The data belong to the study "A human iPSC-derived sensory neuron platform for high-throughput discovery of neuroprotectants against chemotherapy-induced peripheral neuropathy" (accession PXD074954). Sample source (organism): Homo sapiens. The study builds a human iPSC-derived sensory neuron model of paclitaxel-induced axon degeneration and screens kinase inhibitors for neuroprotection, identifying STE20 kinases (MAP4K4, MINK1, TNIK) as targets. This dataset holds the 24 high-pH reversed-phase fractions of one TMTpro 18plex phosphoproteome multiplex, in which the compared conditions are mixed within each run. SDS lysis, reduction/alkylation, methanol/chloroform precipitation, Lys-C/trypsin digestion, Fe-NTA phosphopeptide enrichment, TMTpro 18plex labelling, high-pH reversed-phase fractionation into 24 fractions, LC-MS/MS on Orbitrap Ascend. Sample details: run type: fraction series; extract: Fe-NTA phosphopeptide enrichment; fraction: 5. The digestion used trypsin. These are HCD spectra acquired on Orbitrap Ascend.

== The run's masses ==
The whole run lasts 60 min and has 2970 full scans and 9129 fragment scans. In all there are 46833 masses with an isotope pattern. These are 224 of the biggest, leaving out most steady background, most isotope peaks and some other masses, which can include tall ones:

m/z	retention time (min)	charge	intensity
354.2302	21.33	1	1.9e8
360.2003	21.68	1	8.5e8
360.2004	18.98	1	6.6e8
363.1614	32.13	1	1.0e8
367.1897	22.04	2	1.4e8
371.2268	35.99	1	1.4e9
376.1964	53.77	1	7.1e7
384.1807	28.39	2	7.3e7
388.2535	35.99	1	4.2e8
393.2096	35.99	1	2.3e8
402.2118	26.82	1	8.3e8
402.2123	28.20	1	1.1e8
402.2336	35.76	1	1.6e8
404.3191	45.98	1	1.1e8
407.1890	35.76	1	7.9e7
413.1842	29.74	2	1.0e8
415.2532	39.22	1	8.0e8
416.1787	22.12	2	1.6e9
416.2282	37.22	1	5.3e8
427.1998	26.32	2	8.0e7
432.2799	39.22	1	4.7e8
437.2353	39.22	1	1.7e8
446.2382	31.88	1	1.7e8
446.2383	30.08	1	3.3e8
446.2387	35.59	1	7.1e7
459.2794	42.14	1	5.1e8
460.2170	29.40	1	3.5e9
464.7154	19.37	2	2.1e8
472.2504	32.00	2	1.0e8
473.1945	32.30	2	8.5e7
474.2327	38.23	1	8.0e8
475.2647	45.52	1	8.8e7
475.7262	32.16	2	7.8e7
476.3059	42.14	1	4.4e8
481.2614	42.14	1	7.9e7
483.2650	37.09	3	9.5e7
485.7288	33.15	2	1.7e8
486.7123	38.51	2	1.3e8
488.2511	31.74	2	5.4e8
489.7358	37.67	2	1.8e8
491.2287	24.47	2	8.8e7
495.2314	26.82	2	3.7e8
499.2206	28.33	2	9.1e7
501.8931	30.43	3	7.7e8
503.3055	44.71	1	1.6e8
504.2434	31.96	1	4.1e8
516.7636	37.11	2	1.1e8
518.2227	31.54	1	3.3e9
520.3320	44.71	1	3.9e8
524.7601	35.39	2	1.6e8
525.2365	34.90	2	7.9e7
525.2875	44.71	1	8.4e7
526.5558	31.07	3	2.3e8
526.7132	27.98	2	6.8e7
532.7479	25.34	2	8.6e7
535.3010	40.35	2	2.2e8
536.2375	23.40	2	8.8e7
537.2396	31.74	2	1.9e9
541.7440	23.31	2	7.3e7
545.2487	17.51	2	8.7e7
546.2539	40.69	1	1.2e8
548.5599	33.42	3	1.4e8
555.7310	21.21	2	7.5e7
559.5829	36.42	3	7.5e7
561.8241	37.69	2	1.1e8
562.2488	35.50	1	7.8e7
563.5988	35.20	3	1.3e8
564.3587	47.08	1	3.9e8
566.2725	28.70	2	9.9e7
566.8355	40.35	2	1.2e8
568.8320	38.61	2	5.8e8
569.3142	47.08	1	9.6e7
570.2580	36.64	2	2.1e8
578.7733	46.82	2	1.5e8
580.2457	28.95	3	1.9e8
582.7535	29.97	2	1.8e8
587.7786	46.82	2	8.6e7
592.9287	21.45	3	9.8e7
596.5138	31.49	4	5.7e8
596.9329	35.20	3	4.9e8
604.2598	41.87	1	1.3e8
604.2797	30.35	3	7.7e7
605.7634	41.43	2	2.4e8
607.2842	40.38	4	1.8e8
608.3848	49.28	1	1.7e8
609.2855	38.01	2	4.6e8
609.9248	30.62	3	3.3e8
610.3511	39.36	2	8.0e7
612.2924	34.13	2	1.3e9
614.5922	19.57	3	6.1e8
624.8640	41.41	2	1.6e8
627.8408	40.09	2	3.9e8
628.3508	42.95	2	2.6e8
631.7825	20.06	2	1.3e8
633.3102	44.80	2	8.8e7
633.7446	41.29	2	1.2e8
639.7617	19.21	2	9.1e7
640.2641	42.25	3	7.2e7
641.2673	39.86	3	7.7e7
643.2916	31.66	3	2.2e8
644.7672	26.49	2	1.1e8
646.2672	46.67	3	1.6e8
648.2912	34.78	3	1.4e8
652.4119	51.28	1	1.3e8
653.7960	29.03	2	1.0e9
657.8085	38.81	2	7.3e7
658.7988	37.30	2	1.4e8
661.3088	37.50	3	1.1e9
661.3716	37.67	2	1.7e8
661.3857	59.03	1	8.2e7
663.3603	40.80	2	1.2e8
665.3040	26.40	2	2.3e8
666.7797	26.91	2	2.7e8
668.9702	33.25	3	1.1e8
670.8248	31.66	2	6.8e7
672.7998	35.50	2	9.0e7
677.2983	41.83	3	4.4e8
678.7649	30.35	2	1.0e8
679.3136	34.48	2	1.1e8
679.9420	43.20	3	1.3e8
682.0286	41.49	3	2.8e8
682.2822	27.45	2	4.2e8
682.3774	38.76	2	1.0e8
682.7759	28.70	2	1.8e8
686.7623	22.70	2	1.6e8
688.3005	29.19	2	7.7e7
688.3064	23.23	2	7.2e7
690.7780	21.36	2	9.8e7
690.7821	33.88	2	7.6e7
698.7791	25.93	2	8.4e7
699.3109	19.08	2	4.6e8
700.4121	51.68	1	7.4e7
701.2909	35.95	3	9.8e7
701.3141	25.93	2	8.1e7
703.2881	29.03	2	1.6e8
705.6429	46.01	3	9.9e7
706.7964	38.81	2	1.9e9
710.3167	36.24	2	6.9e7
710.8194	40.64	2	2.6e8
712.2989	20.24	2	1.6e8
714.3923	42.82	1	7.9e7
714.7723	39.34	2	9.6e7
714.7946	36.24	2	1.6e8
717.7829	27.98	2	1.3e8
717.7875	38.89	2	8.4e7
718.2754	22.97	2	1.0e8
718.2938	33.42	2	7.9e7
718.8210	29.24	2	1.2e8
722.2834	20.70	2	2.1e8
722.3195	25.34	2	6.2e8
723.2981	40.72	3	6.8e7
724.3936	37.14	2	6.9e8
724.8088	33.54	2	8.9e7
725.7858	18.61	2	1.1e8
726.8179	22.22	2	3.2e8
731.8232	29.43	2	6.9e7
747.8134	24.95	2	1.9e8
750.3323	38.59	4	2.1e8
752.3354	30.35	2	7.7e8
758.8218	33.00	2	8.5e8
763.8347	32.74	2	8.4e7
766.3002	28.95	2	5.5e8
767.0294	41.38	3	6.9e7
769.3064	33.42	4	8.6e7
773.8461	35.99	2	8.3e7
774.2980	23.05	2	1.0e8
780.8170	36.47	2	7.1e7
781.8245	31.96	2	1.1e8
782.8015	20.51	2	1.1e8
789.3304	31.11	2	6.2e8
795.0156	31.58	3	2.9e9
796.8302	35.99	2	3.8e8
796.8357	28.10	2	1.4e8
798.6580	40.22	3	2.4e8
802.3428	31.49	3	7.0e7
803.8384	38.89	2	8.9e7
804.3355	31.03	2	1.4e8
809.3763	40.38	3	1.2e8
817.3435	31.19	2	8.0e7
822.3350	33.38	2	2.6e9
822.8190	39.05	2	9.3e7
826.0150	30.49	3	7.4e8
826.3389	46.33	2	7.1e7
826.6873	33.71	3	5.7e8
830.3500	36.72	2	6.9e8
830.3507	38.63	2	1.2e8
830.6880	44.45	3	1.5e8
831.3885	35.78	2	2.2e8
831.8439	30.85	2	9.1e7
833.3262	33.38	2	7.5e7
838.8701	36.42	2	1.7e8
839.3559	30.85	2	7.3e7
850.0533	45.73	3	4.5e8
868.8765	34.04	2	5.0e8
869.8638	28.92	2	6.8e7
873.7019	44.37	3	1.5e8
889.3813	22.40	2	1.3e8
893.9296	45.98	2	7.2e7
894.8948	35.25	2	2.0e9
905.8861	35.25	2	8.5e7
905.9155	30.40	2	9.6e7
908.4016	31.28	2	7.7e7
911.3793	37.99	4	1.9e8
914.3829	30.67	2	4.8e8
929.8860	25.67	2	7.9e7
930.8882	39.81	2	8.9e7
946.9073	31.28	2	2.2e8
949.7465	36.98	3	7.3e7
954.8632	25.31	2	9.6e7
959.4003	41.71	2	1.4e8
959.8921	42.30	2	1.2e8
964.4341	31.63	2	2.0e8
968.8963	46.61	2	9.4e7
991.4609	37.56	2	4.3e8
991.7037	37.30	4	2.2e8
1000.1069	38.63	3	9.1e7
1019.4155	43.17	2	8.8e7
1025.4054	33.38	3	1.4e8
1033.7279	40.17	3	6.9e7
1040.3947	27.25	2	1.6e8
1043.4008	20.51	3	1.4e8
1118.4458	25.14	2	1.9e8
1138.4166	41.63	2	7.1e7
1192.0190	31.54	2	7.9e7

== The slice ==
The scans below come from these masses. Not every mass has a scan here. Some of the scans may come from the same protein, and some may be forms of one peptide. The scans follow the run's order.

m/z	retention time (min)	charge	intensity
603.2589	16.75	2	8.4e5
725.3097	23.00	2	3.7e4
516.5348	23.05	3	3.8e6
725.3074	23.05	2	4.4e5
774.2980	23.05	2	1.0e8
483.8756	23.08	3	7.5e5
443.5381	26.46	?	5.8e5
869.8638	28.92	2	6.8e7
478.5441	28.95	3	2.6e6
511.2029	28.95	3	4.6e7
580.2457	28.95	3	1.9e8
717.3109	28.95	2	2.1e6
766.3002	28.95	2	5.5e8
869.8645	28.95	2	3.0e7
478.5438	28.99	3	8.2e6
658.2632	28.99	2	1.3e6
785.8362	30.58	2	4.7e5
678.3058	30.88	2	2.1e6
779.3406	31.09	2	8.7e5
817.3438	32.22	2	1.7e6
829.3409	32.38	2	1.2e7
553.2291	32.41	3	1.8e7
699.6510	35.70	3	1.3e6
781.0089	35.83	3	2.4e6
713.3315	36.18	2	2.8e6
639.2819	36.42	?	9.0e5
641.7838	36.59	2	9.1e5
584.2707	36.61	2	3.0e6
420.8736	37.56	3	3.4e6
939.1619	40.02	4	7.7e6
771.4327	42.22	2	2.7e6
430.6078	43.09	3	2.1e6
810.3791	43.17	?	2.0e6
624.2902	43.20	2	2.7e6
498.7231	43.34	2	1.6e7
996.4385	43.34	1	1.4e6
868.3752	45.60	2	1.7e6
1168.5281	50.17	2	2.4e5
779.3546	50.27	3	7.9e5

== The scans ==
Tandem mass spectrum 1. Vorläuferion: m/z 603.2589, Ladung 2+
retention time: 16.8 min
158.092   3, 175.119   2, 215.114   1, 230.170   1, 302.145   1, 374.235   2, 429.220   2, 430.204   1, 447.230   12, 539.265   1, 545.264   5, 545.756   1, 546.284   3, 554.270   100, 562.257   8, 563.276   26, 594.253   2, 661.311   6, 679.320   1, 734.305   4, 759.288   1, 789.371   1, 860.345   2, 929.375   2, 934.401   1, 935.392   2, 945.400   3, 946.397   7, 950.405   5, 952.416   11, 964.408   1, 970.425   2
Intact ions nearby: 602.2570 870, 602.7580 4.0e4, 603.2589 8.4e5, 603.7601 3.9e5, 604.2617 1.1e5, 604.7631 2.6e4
First choice: [TMTpro]-S[Phospho]GDDQSGR [high, 99%]
From: Zinc finger CCCH domain-containing protein 13 (ZC3H13, Q5T200)
Interpreted peaks: y(1) 175.119, y(4) 447.230, y(5) 562.257, y(7) 734.305, b(4) 759.288, y(1)-NH3 158.092, y(2)-NH3 215.114, y(3)-NH3 302.145, y(4)-H2O 429.220, y(4)-NH3 430.204, b(3)-H3PO4 546.284, b(4)-H3PO4 661.311, b(5)-H3PO4 789.371, prec-H3PO4²⁺ 554.270, prec-H2O²⁺ 594.253

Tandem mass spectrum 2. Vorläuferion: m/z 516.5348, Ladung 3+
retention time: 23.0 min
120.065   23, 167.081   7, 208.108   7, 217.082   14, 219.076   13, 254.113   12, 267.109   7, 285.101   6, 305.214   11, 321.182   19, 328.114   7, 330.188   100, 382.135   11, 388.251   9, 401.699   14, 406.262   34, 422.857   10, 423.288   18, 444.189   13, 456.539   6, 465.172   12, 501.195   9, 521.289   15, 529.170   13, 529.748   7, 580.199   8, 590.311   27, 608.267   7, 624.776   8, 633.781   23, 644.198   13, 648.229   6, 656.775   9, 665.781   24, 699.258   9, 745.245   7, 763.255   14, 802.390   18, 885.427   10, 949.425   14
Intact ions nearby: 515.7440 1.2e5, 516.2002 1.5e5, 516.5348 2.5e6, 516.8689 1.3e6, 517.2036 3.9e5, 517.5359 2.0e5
First choice: [TMTpro]-TDS[Phospho]PDM[Oxidation]HEDT [high, 99%]
From: DET1- and DDB1-associated protein 1 (DDA1, Q9BW61)
Interpreted peaks: y(1) 120.065, y(4) 501.195, y(5) 648.229, y(6) 763.255, y(6)²⁺ 382.135, b(1) 406.262, b(2) 521.289, y(2)-H2O 217.082, y(6)-CH4SO 699.258, y(6)-H2O 745.245, y(8)-H3PO4²⁺ 465.172, b(3)-H3PO4 590.311, b(5)-H3PO4 802.390, b(6)-H3PO4 949.425, b(8)-H3PO4²⁺ 608.267, b(9)-H3PO4²⁺ 665.781, int(DM[Oxidation]HE) 529.170, intact tag 305.214

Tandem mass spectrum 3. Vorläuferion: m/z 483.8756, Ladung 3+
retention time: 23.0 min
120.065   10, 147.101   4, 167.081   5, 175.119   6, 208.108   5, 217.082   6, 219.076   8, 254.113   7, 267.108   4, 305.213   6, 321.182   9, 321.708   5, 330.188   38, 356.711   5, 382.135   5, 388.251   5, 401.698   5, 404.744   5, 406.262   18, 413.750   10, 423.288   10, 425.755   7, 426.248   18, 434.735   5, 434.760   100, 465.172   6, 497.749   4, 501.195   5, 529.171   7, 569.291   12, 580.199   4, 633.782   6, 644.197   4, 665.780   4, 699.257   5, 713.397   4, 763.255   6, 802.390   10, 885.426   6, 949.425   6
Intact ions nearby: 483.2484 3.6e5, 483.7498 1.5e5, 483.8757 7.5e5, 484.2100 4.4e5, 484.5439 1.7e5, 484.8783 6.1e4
Compared with scan 2, this peptide measures about 97.98 Da lighter. The peaks in common include scan 2's b(1), y(1), y(4), y(6) and y(6)²⁺.
First choice: [TMTpro]-TDS[Dehydrated]PDM[Oxidation]HEDT [fairly high, 85%]
From: DET1- and DDB1-associated protein 1 (DDA1, Q9BW61)
Interpreted peaks: y(1) 120.065, y(4) 501.195, y(6) 763.255, y(6)²⁺ 382.135, y(8)²⁺ 465.172, b(1) 406.262, b(5) 802.390, b(6) 949.425, b(9)²⁺ 665.780, y(2)-H2O 217.082, y(6)-CH4SO 699.257, b(6)-CH4SO 885.426, intact tag 305.213

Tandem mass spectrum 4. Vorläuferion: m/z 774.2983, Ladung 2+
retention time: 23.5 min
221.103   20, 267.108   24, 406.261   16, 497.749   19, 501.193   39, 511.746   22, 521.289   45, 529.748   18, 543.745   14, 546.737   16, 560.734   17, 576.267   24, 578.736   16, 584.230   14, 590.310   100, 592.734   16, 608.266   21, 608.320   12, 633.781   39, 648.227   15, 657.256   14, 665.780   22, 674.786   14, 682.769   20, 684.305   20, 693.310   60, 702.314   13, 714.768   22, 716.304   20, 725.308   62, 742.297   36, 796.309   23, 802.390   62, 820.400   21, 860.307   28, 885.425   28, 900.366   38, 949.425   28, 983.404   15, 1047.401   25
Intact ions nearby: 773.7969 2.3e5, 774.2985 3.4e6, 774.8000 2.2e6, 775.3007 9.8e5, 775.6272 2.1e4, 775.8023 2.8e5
Same neutral mass as scan 2, in a different charge state. Recurring here: that scan's b(1), b(2), y(4) and y(5).
First choice: [TMTpro]-TDS[Phospho]PDM[Oxidation]HEDT [high, 99%]
From: DET1- and DDB1-associated protein 1 (DDA1, Q9BW61)
Interpreted peaks: y(4) 501.193, y(5) 648.227, y(7) 860.307, b(1) 406.261, b(2) 521.289, b(5) 900.366, b(6) 1047.401, b(7)²⁺ 592.734, b(8)²⁺ 657.256, b(9)²⁺ 714.768, y(5)-CH4SO 584.230, y(7)-CH4SO 796.309, b(3)-H3PO4 590.310, b(5)-H3PO4 802.390, b(6)-H3PO4 949.425, b(6)-CH4SO 983.404, b(7)-H3PO4²⁺ 543.745, b(8)-H3PO4²⁺ 608.266, b(9)-H3PO4²⁺ 665.780, prec-H3PO4²⁺ 725.308, prec-CH4SO²⁺ 742.297, int(HE) 267.108

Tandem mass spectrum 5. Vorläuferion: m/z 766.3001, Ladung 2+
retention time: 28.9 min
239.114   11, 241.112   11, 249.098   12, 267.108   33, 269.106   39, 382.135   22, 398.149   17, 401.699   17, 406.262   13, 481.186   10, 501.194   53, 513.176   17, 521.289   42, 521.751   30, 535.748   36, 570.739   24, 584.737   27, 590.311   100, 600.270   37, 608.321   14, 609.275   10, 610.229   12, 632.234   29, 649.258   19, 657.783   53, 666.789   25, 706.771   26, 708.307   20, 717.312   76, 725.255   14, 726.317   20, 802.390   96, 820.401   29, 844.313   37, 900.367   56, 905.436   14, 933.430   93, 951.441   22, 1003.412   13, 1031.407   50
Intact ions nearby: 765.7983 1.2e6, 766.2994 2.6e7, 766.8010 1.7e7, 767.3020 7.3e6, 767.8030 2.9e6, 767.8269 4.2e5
Compared with scan 4, the neutral mass is about 16.00 Da lighter. Recurring here: scan 4's b(1), b(2), b(5) and y(4). Shifted by that mass, divided by the ion's charge: scan 4's b(6) to 1031.407, b(7)²⁺ to 584.737, b(8)²⁺ to 649.258, b(9)²⁺ to 706.771, y(5) to 632.234.
First choice: [TMTpro]-TDS[Phospho]PDMHEDT [high, 99%]
From: DET1- and DDB1-associated protein 1 (DDA1, Q9BW61)
Interpreted peaks: y(4) 501.194, y(5) 632.234, y(7) 844.313, b(1) 406.262, b(2) 521.289, b(5) 900.367, b(6) 1031.407, b(7)²⁺ 584.737, b(8)²⁺ 649.258, b(9)²⁺ 706.771, b(3)-H3PO4 590.311, b(5)-H3PO4 802.390, b(6)-H3PO4 933.430, b(7)-H3PO4²⁺ 535.748, b(8)-H3PO4²⁺ 600.270, b(9)-H3PO4²⁺ 657.783, a(6) 1003.412, prec-H3PO4²⁺ 717.312, int(HE-CO) 239.114, int(MH-CO) 241.112, int(HE-H2O) 249.098, int(HE) 267.108, int(MH) 269.106, int(HED) 382.135, int(MHE) 398.149, int(PDMH) 481.186, int(DMHE) 513.176, int(PDMHE) 610.229, int(PDMHED) 725.255

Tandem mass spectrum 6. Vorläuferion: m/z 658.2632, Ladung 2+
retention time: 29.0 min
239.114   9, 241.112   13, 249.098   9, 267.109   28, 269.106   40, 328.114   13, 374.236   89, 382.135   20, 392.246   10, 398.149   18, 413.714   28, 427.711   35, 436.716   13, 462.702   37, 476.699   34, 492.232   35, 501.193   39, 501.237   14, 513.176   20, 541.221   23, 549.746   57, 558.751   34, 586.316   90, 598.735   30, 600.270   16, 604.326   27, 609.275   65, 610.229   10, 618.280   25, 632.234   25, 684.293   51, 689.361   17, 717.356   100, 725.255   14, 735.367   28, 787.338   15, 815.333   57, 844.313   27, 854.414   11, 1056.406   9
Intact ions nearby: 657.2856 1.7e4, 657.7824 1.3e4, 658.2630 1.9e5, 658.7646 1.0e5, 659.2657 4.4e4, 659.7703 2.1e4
Against scan 5, the neutral mass is about 216.07 Da lighter. The two peak together, so the shorter may have broken off the longer in the ion source. Recurring here: scan 5's y(4), y(5) and y(7). Shifted by that mass, divided by the ion's charge: that scan's b(5) to 684.293 (b(3) here), b(6) to 815.333 (b(4) here), b(7)²⁺ to 476.699 (b(5)²⁺ here), b(8)²⁺ to 541.221 (b(6)²⁺ here), b(9)²⁺ to 598.735 (b(7)²⁺ here).
First choice: [TMTpro]-S[Phospho]PDMHEDT [high, 99%]
From: DET1- and DDB1-associated protein 1 (DDA1, Q9BW61)
Interpreted peaks: y(4) 501.193, y(5) 632.234, y(7) 844.313, b(3) 684.293, b(4) 815.333, b(5)²⁺ 476.699, b(6)²⁺ 541.221, b(7)²⁺ 598.735, b(3)-H3PO4 586.316, b(4)-H3PO4 717.356, b(5)-H3PO4 854.414, b(5)-H3PO4²⁺ 427.711, b(6)-H3PO4²⁺ 492.232, b(7)-H3PO4²⁺ 549.746, a(4) 787.338, prec-H3PO4²⁺ 609.275, int(HE-CO) 239.114, int(MH-CO) 241.112, int(HE-H2O) 249.098, int(HE) 267.109, int(MH) 269.106, int(HED) 382.135, int(MHE) 398.149, int(DMHE) 513.176, int(PDMHE) 610.229, int(PDMHED) 725.255

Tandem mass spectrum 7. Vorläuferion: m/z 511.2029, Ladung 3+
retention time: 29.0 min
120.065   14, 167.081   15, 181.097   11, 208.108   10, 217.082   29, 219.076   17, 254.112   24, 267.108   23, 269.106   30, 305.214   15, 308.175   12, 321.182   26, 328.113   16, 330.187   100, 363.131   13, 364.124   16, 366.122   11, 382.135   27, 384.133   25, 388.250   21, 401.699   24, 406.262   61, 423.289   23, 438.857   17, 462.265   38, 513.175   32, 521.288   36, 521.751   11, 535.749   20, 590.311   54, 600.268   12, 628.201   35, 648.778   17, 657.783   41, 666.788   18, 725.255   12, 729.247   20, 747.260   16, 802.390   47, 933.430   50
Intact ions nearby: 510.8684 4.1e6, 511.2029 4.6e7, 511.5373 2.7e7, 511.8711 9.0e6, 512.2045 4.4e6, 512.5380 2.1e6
Relative to scan 2, this peptide measures about 16.00 Da lighter. Shared peaks include scan 2's b(1), b(2) and y(1). Moved by the same mass: that scan's y(6) to 747.260.
First choice: [TMTpro]-TDS[Phospho]PDMHEDT [high, 99%]
From: DET1- and DDB1-associated protein 1 (DDA1, Q9BW61)
Interpreted peaks: y(1) 120.065, y(6) 747.260, b(1) 406.262, b(2) 521.288, y(2)-H2O 217.082, y(6)-H2O 729.247, b(3)-H3PO4 590.311, b(5)-H3PO4 802.390, b(6)-H3PO4 933.430, b(7)-H3PO4²⁺ 535.749, b(8)-H3PO4²⁺ 600.268, b(9)-H3PO4²⁺ 657.783, int(HED-H2O) 364.124, int(HED) 382.135, int(DMH) 384.133, int(DMHE) 513.175, int(PDMHED) 725.255, intact tag 305.214

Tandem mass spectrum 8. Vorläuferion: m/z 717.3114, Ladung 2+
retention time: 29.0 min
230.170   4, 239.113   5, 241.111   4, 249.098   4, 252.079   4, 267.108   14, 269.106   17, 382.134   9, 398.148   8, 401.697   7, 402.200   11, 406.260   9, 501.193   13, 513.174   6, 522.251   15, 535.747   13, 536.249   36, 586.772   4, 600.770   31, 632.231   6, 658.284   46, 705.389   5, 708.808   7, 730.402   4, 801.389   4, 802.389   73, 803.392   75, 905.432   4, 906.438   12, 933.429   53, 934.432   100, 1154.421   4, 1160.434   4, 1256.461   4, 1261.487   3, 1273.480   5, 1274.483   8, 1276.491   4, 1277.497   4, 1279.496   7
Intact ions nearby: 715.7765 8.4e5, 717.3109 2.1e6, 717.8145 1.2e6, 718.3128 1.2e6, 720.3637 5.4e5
First choice: [TMTpro]-TDS[Dehydrated]PDMHEDT [very low, 35%]
From: DET1- and DDB1-associated protein 1 (DDA1, Q9BW61), if the peptide is right
Interpreted peaks: y(4) 501.193, y(5) 632.231, b(1) 406.260, b(5) 802.389, b(6) 933.429, b(7)²⁺ 535.747, a(6) 905.432, int(HED) 382.134, int(MHE) 398.148, int(DMHE) 513.174, b(5) isotope 803.392

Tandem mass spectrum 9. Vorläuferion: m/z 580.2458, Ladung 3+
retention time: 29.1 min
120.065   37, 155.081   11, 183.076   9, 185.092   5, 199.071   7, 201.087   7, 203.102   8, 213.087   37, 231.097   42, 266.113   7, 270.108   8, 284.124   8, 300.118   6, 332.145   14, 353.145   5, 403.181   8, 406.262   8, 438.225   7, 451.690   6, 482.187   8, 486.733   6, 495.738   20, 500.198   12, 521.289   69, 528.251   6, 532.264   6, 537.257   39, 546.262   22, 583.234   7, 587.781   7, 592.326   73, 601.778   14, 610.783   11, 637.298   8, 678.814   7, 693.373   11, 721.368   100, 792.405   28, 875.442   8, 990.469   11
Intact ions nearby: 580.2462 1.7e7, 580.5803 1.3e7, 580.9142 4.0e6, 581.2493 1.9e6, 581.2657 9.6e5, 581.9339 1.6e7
First choice: [TMTpro]-TDAEAT[Phospho]DTEATET [high, 98%]
From: Small ribosomal subunit protein bS16m (MRPS16, Q9Y3D3)
Interpreted peaks: y(1) 120.065, b(1) 406.262, b(2) 521.289, b(3) 592.326, b(4) 721.368, b(5) 792.405, y(2)-H2O 231.097, y(3)-H2O 332.145, y(4)-H2O 403.181, b(6)-H3PO4 875.442, b(7)-H3PO4 990.469, a(4) 693.373, int(AE-H2O) 183.076, int(AE) 201.087

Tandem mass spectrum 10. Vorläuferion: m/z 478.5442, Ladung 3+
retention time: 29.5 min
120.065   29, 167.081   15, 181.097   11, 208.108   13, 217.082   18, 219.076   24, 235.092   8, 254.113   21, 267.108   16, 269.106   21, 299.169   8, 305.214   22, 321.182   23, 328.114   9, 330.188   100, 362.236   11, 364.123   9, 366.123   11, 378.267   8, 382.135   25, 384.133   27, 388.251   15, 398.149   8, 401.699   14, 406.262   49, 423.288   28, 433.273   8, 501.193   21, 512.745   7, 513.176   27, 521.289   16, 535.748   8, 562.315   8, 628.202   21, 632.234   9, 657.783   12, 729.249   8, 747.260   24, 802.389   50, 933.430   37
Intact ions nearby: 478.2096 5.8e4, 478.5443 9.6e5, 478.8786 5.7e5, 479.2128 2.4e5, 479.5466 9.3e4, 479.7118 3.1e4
Relative to scan 3, the neutral mass is about 15.99 Da lighter. The peaks in common include that scan's b(1), b(5), y(1) and y(4). Moved by the same mass, divided by the ion's charge: scan 3's b(6) to 933.430, b(9)²⁺ to 657.783, y(6) to 747.260.
First choice: [TMTpro]-TDS[Dehydrated]PDMHEDT [fairly high, 85%]
From: DET1- and DDB1-associated protein 1 (DDA1, Q9BW61)
Interpreted peaks: y(1) 120.065, y(2) 235.092, y(4) 501.193, y(5) 632.234, y(6) 747.260, b(1) 406.262, b(2) 521.289, b(5) 802.389, b(6) 933.430, b(7)²⁺ 535.748, b(9)²⁺ 657.783, y(2)-H2O 217.082, y(6)-H2O 729.249, a(1) 378.267, a(3) 562.315, int(HED-H2O) 364.123, int(HED) 382.135, int(DMH) 384.133, int(MHE) 398.149, int(DMHE) 513.176, intact tag 305.214

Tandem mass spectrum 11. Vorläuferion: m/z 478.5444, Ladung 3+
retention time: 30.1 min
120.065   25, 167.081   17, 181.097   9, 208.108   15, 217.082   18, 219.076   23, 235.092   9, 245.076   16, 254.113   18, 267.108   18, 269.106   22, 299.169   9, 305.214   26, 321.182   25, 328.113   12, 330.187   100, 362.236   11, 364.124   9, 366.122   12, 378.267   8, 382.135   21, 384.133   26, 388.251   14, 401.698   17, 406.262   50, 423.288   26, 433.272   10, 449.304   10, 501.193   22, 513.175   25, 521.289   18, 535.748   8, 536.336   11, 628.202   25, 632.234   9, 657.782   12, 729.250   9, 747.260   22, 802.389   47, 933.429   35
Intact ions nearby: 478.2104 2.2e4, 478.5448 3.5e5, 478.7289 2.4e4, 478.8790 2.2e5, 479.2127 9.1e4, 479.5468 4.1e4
Same precursor as scan 10. Shared peaks include scan 10's b(6), b(7)²⁺, b(9)²⁺, y(1), y(2), y(4), y(5) and y(6).
First choice: [TMTpro]-TDS[Dehydrated]PDMHEDT [fairly high, 85%]
From: DET1- and DDB1-associated protein 1 (DDA1, Q9BW61)
Interpreted peaks: y(1) 120.065, y(2) 235.092, y(4) 501.193, y(5) 632.234, y(6) 747.260, b(1) 406.262, b(2) 521.289, b(5) 802.389, b(6) 933.429, b(7)²⁺ 535.748, b(9)²⁺ 657.782, y(2)-H2O 217.082, y(6)-H2O 729.250, a(1) 378.267, int(HED-H2O) 364.124, int(HED) 382.135, int(DMH) 384.133, int(DMHE) 513.175, intact tag 305.214

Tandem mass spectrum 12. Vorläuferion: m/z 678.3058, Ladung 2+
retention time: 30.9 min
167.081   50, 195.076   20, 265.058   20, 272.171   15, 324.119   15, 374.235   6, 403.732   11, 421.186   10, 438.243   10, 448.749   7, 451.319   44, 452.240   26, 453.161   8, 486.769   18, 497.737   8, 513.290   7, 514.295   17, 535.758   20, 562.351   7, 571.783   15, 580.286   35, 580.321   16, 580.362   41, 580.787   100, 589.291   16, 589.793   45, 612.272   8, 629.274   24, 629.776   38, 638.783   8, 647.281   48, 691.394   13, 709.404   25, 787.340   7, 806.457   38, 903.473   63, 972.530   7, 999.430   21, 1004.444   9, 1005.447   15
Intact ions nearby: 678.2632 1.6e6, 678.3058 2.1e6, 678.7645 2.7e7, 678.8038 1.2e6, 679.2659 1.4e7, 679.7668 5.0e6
First choice: [Acetyl]-GDAPS[Phospho]PEEK[TMTpro] [high, 99%]
From: Tyrosine--tRNA ligase, cytoplasmic (YARS1, P54577)
Interpreted peaks: y(1) 451.319, y(2) 580.362, y(3) 709.404, y(4) 806.457, y(4)²⁺ 403.732, y(6)²⁺ 535.758, y(2)-H2O 562.351, y(3)-H2O 691.394, y(5)-H3PO4²⁺ 438.243, y(6)-H3PO4 972.530, y(6)-H3PO4²⁺ 486.769

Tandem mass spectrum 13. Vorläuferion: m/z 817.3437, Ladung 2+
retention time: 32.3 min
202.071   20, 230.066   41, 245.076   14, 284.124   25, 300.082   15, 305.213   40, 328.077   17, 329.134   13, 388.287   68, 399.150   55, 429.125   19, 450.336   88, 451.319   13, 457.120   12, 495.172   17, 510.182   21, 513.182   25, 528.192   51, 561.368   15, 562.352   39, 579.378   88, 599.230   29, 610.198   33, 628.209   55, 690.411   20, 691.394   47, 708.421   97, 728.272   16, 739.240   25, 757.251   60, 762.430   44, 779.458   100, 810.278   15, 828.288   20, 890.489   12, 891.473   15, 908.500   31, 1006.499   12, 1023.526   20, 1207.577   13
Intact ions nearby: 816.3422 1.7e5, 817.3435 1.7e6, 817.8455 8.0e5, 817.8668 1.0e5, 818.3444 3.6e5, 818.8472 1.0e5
First choice: unidentified

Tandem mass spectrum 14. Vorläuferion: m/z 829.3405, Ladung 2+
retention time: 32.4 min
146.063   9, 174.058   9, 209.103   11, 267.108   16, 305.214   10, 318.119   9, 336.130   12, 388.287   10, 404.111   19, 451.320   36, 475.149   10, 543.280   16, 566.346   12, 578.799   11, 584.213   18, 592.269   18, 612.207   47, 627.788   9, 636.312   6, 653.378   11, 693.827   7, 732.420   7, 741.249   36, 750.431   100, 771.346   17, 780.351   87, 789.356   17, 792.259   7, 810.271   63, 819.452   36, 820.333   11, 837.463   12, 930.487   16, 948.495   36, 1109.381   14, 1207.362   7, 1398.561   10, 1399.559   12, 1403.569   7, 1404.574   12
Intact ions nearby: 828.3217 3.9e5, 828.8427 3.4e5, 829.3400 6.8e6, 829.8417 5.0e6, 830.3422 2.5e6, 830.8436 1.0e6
First choice: [Acetyl]-MDDAHES[Phospho]PSDK[TMTpro] [high, 99%]
From: Transcription initiation factor TFIID subunit 11 (TAF11, Q15544)
Interpreted peaks: y(1) 451.320, y(2) 566.346, y(3) 653.378, y(4) 750.431, y(7)²⁺ 592.269, y(8)²⁺ 627.788, b(1) 174.058, b(3) 404.111, b(4) 475.149, b(5) 612.207, b(6) 741.249, b(10) 1207.362, y(4)-H2O 732.420, y(5)-H3PO4 819.452, y(6)-H3PO4 948.495, y(7)-H3PO4²⁺ 543.280, y(8)-H3PO4²⁺ 578.799, y(9)-H3PO4²⁺ 636.312, y(10)-H3PO4²⁺ 693.827, b(7)-H3PO4 810.271, b(10)-H3PO4 1109.381, a(1) 146.063, a(5) 584.213, prec-H3PO4²⁺ 780.351, prec-H2O²⁺ 820.333, int(AH) 209.103, int(HE) 267.108, intact tag 305.214

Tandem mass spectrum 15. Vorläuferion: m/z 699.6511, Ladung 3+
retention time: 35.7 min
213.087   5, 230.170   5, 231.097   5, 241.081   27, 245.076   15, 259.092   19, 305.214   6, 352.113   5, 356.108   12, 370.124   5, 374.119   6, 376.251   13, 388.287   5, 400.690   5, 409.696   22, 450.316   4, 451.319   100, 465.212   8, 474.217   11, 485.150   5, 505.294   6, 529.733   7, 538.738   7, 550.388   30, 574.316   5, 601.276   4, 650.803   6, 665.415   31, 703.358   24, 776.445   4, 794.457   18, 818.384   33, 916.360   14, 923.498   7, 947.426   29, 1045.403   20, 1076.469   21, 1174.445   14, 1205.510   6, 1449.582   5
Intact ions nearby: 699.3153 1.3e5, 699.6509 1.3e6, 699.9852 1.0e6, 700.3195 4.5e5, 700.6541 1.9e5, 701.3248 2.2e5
First choice: [TMTpro]-AES[Phospho]EDEEEEDVK[TMTpro] [high, 99%]
From: Nucleophosmin (NPM1, P06748)
Interpreted peaks: y(1) 451.319, y(2) 550.388, y(3) 665.415, y(4) 794.457, y(5) 923.498, b(1) 376.251, b(2) 505.294, b(5) 916.360, b(6) 1045.403, b(7) 1174.445, y(4)-H2O 776.445, b(3)-H3PO4 574.316, b(4)-H3PO4 703.358, b(5)-H3PO4 818.384, b(6)-H3PO4 947.426, b(7)-H3PO4 1076.469, b(8)-H3PO4 1205.510, b(10)-H3PO4 1449.582, int(EE-CO) 231.097, int(EE-H2O) 241.081, int(ED) 245.076, int(EE) 259.092, int(EDE-H2O) 356.108, int(EDE) 374.119, intact tag 305.214

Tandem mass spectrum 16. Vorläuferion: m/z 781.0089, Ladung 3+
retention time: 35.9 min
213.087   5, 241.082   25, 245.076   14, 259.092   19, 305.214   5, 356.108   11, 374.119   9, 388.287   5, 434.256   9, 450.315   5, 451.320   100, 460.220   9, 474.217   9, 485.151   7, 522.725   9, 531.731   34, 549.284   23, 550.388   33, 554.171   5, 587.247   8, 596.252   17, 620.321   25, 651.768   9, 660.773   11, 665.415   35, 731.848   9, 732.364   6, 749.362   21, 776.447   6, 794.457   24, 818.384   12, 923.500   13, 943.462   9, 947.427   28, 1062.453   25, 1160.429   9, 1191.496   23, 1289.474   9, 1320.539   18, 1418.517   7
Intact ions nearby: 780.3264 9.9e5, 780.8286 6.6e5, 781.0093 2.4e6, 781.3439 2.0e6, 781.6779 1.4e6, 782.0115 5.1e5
Compared with scan 15, the neutral mass is about 244.07 Da heavier. Shared peaks include that scan's y(1), y(2), y(3), y(4) and y(5). Shifted by that mass: that scan's b(1) to 620.321 (b(3) here), b(2) to 749.362 (b(4) here), b(5) to 1160.429 (b(7) here), b(6) to 1289.474 (b(8) here), b(7) to 1418.517 (b(9) here).
First choice: [TMTpro]-EDAES[Phospho]EDEEEEDVK[TMTpro] [high, 99%]
From: Nucleophosmin (NPM1, P06748)
Interpreted peaks: y(1) 451.320, y(2) 550.388, y(3) 665.415, y(4) 794.457, y(5) 923.500, b(1) 434.256, b(2) 549.284, b(3) 620.321, b(4) 749.362, b(7) 1160.429, b(8) 1289.474, b(9) 1418.517, y(4)-H2O 776.447, b(5)-H3PO4 818.384, b(6)-H3PO4 947.427, b(7)-H3PO4 1062.453, b(8)-H3PO4 1191.496, b(9)-H3PO4 1320.539, int(EE-H2O) 241.082, int(ED) 245.076, int(EE) 259.092, int(EDE-H2O) 356.108, int(EDE) 374.119, intact tag 305.214

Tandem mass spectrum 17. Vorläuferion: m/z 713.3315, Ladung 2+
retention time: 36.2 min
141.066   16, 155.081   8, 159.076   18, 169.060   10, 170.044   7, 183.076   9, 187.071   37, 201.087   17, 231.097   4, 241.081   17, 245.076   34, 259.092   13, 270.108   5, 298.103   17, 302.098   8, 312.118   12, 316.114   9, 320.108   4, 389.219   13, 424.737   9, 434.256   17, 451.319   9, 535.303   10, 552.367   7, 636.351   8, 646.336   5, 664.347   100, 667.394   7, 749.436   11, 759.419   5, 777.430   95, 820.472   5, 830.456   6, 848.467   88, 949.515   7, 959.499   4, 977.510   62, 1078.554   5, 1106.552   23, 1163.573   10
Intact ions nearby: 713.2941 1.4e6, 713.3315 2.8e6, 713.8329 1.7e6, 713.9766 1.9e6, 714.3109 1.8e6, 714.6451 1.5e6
First choice: [TMTpro]-ETELAEEGED [high, 99%]
From: Band 4.1-like protein 2 (EPB41L2, O43491)
Interpreted peaks: y(3) 320.108, b(1) 434.256, b(2) 535.303, b(3) 664.347, b(4) 777.430, b(5) 848.467, b(6) 977.510, b(7) 1106.552, b(8) 1163.573, y(2)-H2O 245.076, y(3)-H2O 302.098, b(3)-H2O 646.336, b(4)-H2O 759.419, b(5)-H2O 830.456, b(6)-H2O 959.499, a(3) 636.351, a(4) 749.436, a(5) 820.472, a(6) 949.515, a(7) 1078.554, int(EG-CO) 159.076, int(EG-H2O) 169.060, int(AE-H2O) 183.076, int(EG) 187.071, int(AE) 201.087, int(TE) 231.097, int(EE-H2O) 241.081, int(EE) 259.092, int(EEG-H2O) 298.103, int(EEG) 316.114

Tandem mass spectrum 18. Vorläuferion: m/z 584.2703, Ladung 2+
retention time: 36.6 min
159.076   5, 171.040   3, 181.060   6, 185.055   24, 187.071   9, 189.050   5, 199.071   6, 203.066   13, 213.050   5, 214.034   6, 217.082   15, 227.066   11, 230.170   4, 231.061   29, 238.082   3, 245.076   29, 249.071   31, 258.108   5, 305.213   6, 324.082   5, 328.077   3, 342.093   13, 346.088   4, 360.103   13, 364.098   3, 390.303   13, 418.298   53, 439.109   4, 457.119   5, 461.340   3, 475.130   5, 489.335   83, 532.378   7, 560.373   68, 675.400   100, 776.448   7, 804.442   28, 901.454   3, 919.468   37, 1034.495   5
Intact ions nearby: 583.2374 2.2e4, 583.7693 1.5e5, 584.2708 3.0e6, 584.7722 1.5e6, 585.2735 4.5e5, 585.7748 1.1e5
First choice: [TMTpro]-LAADEDDD [high, 99%]
From: Nucleophosmin (NPM1, P06748) (or a close relative)
Interpreted peaks: y(2) 249.071, y(3) 364.098, b(1) 418.298, b(2) 489.335, b(3) 560.373, b(4) 675.400, b(5) 804.442, b(6) 919.468, b(7) 1034.495, y(2)-H2O 231.061, y(3)-H2O 346.088, y(4)-H2O 475.130, b(6)-H2O 901.454, a(1) 390.303, a(2) 461.340, a(3) 532.378, a(5) 776.448, int(AD-CO) 159.076, int(AD) 187.071, int(DE-CO) 217.082, int(DE-H2O) 227.066, int(DE) 245.076, int(AAD) 258.108, int(DED-H2O) 342.093, int(DED) 360.103, intact tag 305.213

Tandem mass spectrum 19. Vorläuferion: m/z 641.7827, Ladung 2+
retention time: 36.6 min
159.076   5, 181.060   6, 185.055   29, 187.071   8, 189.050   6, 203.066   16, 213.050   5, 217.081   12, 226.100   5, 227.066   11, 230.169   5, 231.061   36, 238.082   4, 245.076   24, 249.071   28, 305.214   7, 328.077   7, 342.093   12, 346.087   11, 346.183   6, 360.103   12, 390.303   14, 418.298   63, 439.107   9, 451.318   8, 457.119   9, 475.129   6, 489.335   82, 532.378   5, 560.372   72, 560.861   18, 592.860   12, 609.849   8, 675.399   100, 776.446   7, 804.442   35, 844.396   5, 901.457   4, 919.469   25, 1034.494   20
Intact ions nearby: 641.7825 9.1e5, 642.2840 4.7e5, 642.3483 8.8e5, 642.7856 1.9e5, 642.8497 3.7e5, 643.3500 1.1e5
Relative to scan 18, this peptide measures about 115.02 Da heavier. The two peak together, so the shorter may have broken off the longer in the ion source. Recurring here: that scan's b(1), b(2), b(3), b(4), b(5), b(6), b(7) and y(2).
First choice: [TMTpro]-LAADEDDDD [high, 99%]
From: Nucleophosmin (NPM1, P06748)
Interpreted peaks: y(2) 249.071, b(1) 418.298, b(2) 489.335, b(3) 560.372, b(4) 675.399, b(5) 804.442, b(6) 919.469, b(7) 1034.494, y(2)-H2O 231.061, y(3)-H2O 346.087, b(6)-H2O 901.457, a(1) 390.303, a(3) 532.378, a(5) 776.446, int(AD-CO) 159.076, int(AD) 187.071, int(DE-CO) 217.081, int(DE-H2O) 227.066, int(DE) 245.076, int(DED-H2O) 342.093, int(DED) 360.103, int(DEDD) 475.129, intact tag 305.214

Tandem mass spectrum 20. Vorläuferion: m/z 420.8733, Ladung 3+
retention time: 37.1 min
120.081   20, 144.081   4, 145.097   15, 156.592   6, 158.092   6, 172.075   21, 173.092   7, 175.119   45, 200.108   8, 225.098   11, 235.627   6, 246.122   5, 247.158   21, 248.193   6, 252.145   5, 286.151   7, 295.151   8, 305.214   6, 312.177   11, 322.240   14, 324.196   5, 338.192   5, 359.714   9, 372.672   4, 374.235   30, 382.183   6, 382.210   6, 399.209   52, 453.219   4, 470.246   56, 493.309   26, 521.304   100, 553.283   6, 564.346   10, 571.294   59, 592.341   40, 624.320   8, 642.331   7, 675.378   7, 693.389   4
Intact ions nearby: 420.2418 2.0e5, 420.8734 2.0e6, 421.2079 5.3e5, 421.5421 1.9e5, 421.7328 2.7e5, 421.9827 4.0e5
First choice: [TMTpro]-S[Phospho]FATASHR [high, 99%]
From: Bcl-2-associated transcription factor 1 (BCLAF1, Q9NYF8)
Interpreted peaks: y(1) 175.119, y(2) 312.177, y(2)²⁺ 156.592, y(3) 399.209, y(3)²⁺ 200.108, y(4) 470.246, y(4)²⁺ 235.627, y(5) 571.294, y(5)²⁺ 286.151, y(6) 642.331, y(1)-NH3 158.092, y(2)-NH3 295.151, y(3)-NH3 382.183, y(4)-NH3 453.219, y(5)-H2O 553.283, y(6)-H2O 624.320, b(2)-H3PO4 521.304, b(3)-H3PO4 592.341, b(4)-H3PO4 693.389, int(AT-CO) 145.097, int(AT) 173.092, int(SH) 225.098, immonium F 120.081, intact tag 305.214

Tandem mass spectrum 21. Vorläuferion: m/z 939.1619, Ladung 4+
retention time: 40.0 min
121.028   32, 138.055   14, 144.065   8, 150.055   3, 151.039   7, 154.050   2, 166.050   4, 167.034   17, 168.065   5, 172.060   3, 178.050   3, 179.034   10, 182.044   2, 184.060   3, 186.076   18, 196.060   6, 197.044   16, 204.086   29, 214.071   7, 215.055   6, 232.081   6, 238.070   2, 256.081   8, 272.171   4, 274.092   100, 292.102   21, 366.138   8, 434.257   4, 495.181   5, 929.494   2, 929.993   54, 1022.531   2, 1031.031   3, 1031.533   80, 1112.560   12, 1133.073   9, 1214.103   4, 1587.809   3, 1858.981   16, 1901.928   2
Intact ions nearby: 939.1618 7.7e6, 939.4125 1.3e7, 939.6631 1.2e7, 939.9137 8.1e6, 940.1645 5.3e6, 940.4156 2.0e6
First choice: unknown

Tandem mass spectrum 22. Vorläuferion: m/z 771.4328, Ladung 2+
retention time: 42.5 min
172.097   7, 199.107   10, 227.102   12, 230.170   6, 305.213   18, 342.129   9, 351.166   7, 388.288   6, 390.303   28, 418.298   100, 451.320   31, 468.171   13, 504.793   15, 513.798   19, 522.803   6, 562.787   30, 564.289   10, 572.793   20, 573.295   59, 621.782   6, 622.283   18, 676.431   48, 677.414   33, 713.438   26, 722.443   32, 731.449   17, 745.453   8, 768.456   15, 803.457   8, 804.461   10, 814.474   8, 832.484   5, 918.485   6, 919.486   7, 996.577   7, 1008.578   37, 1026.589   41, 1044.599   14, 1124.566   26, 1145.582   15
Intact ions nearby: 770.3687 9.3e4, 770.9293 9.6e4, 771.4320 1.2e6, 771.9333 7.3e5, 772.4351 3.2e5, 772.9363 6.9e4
First choice: [TMTpro]-LPPSS[Phospho]PQK[TMTpro] [fairly high, 90%]; alternatively [TMTpro]-LPPS[Phospho]SPQK[TMTpro] [very low, 5%]
The peaks do not settle the modification site.
From: SRC kinase signaling inhibitor 1 (SRCIN1, Q9C0H9)
Interpreted peaks under the best match: y(1) 451.320, y(3) 676.431, y(7) 1124.566, y(7)²⁺ 562.787, b(1) 418.298, y(4)-H3PO4 745.453, y(5)-H3PO4 832.484, y(7)-H3PO4 1026.589, y(7)-H3PO4²⁺ 513.798, b(5)-H3PO4 768.456, a(1) 390.303, prec-H3PO4²⁺ 722.443, intact tag 305.213

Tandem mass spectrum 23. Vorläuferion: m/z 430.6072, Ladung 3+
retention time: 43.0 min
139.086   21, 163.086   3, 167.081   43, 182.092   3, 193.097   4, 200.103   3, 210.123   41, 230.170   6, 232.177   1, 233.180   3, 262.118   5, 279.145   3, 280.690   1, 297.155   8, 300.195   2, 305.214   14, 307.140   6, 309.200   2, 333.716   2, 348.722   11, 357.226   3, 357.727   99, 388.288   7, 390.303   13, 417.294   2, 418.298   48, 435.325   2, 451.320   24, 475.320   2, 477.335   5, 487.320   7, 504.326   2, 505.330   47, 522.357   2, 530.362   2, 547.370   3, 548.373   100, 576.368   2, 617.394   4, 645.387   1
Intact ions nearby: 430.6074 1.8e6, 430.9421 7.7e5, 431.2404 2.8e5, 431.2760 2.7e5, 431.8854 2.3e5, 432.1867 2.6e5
First choice: [TMTpro]-LSAS[Dehydrated]PPK[TMTpro] [fairly high, 90%]
From: Ubiquitin carboxyl-terminal hydrolase 33 (USP33, Q8TEY7)
Interpreted peaks: y(1) 451.320, y(2) 548.373, y(4)²⁺ 357.727, b(1) 418.298, b(2) 505.330, b(3) 576.368, b(4) 645.387, y(2)-H2O 530.362, y(4)-H2O²⁺ 348.722, b(2)-H2O 487.320, a(1) 390.303, a(2) 477.335, a(4) 617.394, int(S[Dehydrated]P-CO) 139.086, int(S[Dehydrated]P) 167.081, intact tag 305.214

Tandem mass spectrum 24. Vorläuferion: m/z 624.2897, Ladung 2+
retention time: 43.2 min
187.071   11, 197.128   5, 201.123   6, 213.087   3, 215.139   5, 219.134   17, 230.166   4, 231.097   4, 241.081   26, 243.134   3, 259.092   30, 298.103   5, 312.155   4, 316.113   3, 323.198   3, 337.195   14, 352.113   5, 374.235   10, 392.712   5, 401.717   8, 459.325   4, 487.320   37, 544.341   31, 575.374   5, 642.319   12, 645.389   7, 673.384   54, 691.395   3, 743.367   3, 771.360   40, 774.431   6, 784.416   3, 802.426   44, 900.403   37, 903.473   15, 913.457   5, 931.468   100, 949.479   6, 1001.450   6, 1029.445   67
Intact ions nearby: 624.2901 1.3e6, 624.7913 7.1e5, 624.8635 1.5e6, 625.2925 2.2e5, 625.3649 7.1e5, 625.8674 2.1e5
First choice: [TMTpro]-S[Phospho]LGEEELS [high, 99%]
From: Radial spoke head protein 3 homolog (RSPH3, Q86UC2)
Interpreted peaks: y(2) 219.134, b(3) 642.319, b(4) 771.360, b(5) 900.403, b(6) 1029.445, y(2)-H2O 201.123, b(2)-H3PO4 487.320, b(3)-H3PO4 544.341, b(4)-H3PO4 673.384, b(5)-H3PO4 802.426, b(6)-H3PO4 931.468, a(4) 743.367, a(6) 1001.450, int(GE) 187.071, int(EL-CO) 215.139, int(EE-CO) 231.097, int(EE-H2O) 241.081, int(EL) 243.134, int(EE) 259.092, int(GEE-H2O) 298.103, int(GEE) 316.113

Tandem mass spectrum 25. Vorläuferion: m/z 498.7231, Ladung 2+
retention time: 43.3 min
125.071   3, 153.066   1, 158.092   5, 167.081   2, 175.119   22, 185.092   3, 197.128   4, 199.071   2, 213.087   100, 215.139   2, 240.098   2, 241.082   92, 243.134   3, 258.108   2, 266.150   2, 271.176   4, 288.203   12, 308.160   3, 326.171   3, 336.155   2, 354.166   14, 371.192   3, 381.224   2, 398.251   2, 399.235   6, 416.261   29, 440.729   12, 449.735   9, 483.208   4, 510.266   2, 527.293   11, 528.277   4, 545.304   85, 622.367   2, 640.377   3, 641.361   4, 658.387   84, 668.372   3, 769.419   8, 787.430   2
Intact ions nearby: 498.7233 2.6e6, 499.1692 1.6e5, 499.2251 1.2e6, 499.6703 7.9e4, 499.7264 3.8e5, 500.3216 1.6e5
First choice: [Acetyl]-S[Phospho]ELEQLR [fairly high, 85%]; alternatively [Acetyl]-S[Phospho]EIEQLR [very low, 10%]
I/L variants: identical fragment masses.
From: Pericentrin (PCNT, O95613) (or a close relative)
Interpreted peaks under the best match: y(1) 175.119, y(2) 288.203, y(3) 416.261, y(4) 545.304, y(5) 658.387, y(6) 787.430, y(1)-NH3 158.092, y(2)-NH3 271.176, y(3)-H2O 398.251, y(3)-NH3 399.235, y(4)-H2O 527.293, y(4)-NH3 528.277, y(5)-H2O 640.377, y(5)-NH3 641.361, y(6)-H2O 769.419, b(2)-H3PO4 241.082, b(3)-H3PO4 354.166, b(4)-H3PO4 483.208, prec-H3PO4²⁺ 449.735, int(EL-CO) 215.139, int(EQ-H2O) 240.098, int(EL) 243.134, int(EQ) 258.108, int(LEQ) 371.192

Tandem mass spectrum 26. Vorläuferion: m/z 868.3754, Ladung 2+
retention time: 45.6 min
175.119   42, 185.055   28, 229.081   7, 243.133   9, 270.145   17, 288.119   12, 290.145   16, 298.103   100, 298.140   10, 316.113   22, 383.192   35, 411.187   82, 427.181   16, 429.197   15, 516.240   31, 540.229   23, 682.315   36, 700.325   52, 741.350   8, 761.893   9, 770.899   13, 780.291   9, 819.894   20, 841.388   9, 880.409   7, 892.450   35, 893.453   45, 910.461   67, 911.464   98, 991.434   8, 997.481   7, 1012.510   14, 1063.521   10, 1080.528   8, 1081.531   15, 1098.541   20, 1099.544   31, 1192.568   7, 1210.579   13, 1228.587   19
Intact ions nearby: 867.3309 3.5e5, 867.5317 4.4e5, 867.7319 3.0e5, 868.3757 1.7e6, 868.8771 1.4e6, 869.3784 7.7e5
First choice: [Acetyl]-ADSLES[Phospho]TPLPSPEDR [low, 45%]; alternatively [Acetyl]-ADSLEST[Phospho]PLPSPEDR [very low, 35%]; alternatively [Acetyl]-ADS[Phospho]LESTPLPSPEDR [very low, 20%]
The peaks do not settle the modification site.
From: Coiled-coil domain-containing protein 77 (CCDC77, Q9BR77)
Interpreted peaks under the best match: y(1) 175.119, y(2) 290.145, y(4) 516.240, y(6) 700.325, y(8) 910.461, b(2) 229.081, b(3) 316.113, b(4) 429.197, y(6)-H2O 682.315, y(8)-H2O 892.450, y(10)-H3PO4 1080.528, b(3)-H2O 298.103, b(4)-H2O 411.187, b(5)-H2O 540.229, a(3) 288.119, int(LE) 243.133

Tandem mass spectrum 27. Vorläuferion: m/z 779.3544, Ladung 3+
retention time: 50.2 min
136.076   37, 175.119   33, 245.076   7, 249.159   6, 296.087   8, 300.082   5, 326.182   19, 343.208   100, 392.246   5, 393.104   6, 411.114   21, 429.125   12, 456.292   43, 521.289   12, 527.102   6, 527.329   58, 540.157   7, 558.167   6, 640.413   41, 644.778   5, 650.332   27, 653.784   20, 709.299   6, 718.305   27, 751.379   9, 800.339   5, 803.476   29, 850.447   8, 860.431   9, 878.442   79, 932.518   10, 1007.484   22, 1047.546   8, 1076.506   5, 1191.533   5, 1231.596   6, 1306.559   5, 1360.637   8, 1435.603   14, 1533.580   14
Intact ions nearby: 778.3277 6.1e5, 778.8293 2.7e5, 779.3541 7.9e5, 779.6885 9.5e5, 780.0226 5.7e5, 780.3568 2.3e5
First choice: [TMTpro]-SEEEVES[Phospho]DDEYLALPAR [high, 99%]
From: Centrosomal protein of 68 kDa (CEP68, Q76N32)
Interpreted peaks: y(1) 175.119, y(3) 343.208, y(4) 456.292, y(5) 527.329, y(6) 640.413, y(7) 803.476, y(8) 932.518, y(9) 1047.546, b(1) 392.246, b(2) 521.289, b(3) 650.332, b(5) 878.442, b(6) 1007.484, b(10) 1533.580, y(3)-NH3 326.182, y(11)-H3PO4 1231.596, y(12)-H3PO4 1360.637, b(5)-H2O 860.431, b(7)-H3PO4 1076.506, b(8)-H3PO4 1191.533, b(9)-H3PO4 1306.559, b(10)-H3PO4 1435.603, a(5) 850.447, int(DE) 245.076, int(ES[Phospho]DD) 527.102, immonium Y 136.076

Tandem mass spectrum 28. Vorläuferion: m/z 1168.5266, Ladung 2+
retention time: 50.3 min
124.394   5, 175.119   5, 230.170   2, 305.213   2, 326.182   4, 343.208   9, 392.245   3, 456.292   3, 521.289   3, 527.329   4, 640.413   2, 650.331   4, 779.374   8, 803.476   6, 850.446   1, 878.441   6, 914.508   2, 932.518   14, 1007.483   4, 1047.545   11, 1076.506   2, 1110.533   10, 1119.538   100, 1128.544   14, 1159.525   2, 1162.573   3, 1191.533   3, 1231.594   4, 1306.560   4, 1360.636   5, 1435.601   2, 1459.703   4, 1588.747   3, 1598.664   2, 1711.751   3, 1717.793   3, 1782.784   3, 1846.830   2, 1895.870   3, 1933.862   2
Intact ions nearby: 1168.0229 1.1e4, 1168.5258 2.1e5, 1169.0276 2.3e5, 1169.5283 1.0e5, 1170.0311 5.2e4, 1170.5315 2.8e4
Same neutral mass as scan 27, at another charge and at about the same time. Shared peaks include scan 27's y(1), y(3), y(4), y(5), y(6), y(7), y(8) and y(9).
First choice: [TMTpro]-SEEEVES[Phospho]DDEYLALPAR [high, 99%]
From: Centrosomal protein of 68 kDa (CEP68, Q76N32)
Interpreted peaks: y(1) 175.119, y(3) 343.208, y(4) 456.292, y(5) 527.329, y(6) 640.413, y(7) 803.476, y(8) 932.518, y(9) 1047.545, y(10) 1162.573, b(1) 392.245, b(2) 521.289, b(3) 650.331, b(4) 779.374, b(5) 878.441, b(6) 1007.483, y(3)-NH3 326.182, y(8)-H2O 914.508, y(11)-H3PO4 1231.594, y(12)-H3PO4 1360.636, y(13)-H3PO4 1459.703, y(14)-H3PO4 1588.747, y(15)-H3PO4 1717.793, y(16)-H3PO4 1846.830, b(7)-H3PO4 1076.506, b(8)-H3PO4 1191.533, b(9)-H3PO4 1306.560, b(10)-H3PO4 1435.601, b(11)-H3PO4 1598.664, b(12)-H3PO4 1711.751, b(13)-H3PO4 1782.784, b(14)-H3PO4 1895.870, a(5) 850.446, prec-H3PO4²⁺ 1119.538, prec-H2O²⁺ 1159.525, intact tag 305.213

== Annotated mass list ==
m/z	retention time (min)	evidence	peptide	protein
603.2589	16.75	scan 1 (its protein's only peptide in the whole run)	[TMTpro]-S[Phospho]GDDQSGR	ZC3H13 (rests on one peptide)
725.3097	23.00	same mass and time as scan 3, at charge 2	[TMTpro]-TDS[Dehydrated]PDM[Oxidation]HEDT	DDA1
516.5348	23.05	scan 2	[TMTpro]-TDS[Phospho]PDM[Oxidation]HEDT	DDA1
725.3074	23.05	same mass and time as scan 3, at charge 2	[TMTpro]-TDS[Dehydrated]PDM[Oxidation]HEDT	DDA1
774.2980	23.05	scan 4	[TMTpro]-TDS[Phospho]PDM[Oxidation]HEDT	DDA1
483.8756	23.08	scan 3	[TMTpro]-TDS[Dehydrated]PDM[Oxidation]HEDT	DDA1
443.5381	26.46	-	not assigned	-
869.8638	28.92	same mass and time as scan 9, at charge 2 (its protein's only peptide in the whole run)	[TMTpro]-TDAEAT[Phospho]DTEATET	MRPS16 (rests on one peptide)
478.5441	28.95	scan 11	[TMTpro]-TDS[Dehydrated]PDMHEDT	DDA1
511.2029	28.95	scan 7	[TMTpro]-TDS[Phospho]PDMHEDT	DDA1
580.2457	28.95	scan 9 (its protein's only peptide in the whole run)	[TMTpro]-TDAEAT[Phospho]DTEATET	MRPS16 (rests on one peptide)
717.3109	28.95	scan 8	[TMTpro]-TDS[Dehydrated]PDMHEDT (only a guess)	DDA1, if the peptide is right
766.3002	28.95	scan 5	[TMTpro]-TDS[Phospho]PDMHEDT	DDA1
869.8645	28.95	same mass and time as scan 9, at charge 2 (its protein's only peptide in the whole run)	[TMTpro]-TDAEAT[Phospho]DTEATET	MRPS16 (rests on one peptide)
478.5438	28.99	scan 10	[TMTpro]-TDS[Dehydrated]PDMHEDT	DDA1
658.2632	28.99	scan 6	[TMTpro]-S[Phospho]PDMHEDT	DDA1
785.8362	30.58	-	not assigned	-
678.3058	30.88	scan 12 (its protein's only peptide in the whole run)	[Acetyl]-GDAPS[Phospho]PEEK[TMTpro]	YARS1 (rests on one peptide)
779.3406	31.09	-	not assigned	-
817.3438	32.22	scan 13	not assigned	-
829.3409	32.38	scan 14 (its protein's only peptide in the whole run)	[Acetyl]-MDDAHES[Phospho]PSDK[TMTpro]	TAF11 (rests on one peptide)
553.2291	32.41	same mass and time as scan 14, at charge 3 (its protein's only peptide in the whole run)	[Acetyl]-MDDAHES[Phospho]PSDK[TMTpro]	TAF11 (rests on one peptide)
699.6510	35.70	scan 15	[TMTpro]-AES[Phospho]EDEEEEDVK[TMTpro]	NPM1
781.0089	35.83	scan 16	[TMTpro]-EDAES[Phospho]EDEEEEDVK[TMTpro]	NPM1
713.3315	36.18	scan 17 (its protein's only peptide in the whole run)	[TMTpro]-ETELAEEGED	EPB41L2 (rests on one peptide)
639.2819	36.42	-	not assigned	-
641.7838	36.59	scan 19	[TMTpro]-LAADEDDDD	NPM1
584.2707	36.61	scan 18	[TMTpro]-LAADEDDD	NPM1 (or a close relative)
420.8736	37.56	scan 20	[TMTpro]-S[Phospho]FATASHR	BCLAF1
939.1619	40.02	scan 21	not assigned	-
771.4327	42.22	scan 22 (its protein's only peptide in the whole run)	[TMTpro]-LPPSS[Phospho]PQK[TMTpro] (site uncertain)	SRCIN1 (rests on one peptide)
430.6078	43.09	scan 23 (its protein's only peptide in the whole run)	[TMTpro]-LSAS[Dehydrated]PPK[TMTpro]	USP33 (rests on one peptide)
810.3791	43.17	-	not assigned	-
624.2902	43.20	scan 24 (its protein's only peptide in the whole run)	[TMTpro]-S[Phospho]LGEEELS	RSPH3 (rests on one peptide)
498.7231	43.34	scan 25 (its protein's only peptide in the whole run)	[Acetyl]-S[Phospho]ELEQLR	PCNT (or a close relative) (rests on one peptide)
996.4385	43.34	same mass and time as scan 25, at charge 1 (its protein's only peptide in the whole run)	[Acetyl]-S[Phospho]ELEQLR	PCNT (or a close relative) (rests on one peptide)
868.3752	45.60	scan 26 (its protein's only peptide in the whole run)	[Acetyl]-ADSLES[Phospho]TPLPSPEDR (site uncertain)	CCDC77 (rests on one peptide)
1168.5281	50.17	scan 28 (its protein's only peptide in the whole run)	[TMTpro]-SEEEVES[Phospho]DDEYLALPAR	CEP68 (rests on one peptide)
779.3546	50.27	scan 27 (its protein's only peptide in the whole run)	[TMTpro]-SEEEVES[Phospho]DDEYLALPAR	CEP68 (rests on one peptide)

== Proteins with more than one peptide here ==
- Scans 2, 3, 4, 5, 6, 7, 10 and 11: 2 peptides of DET1- and DDB1-associated protein 1 (DDA1, Q9BW61). These scans cover residues 93-102 of its 102 residues. Scan 8 may belong here too.
- Scans 15, 16, 18 and 19: 4 peptides of Nucleophosmin (NPM1, P06748). These scans cover residues 121-134 and 158-166 of its 294 residues. 1 of the peptides could also come from a close relative.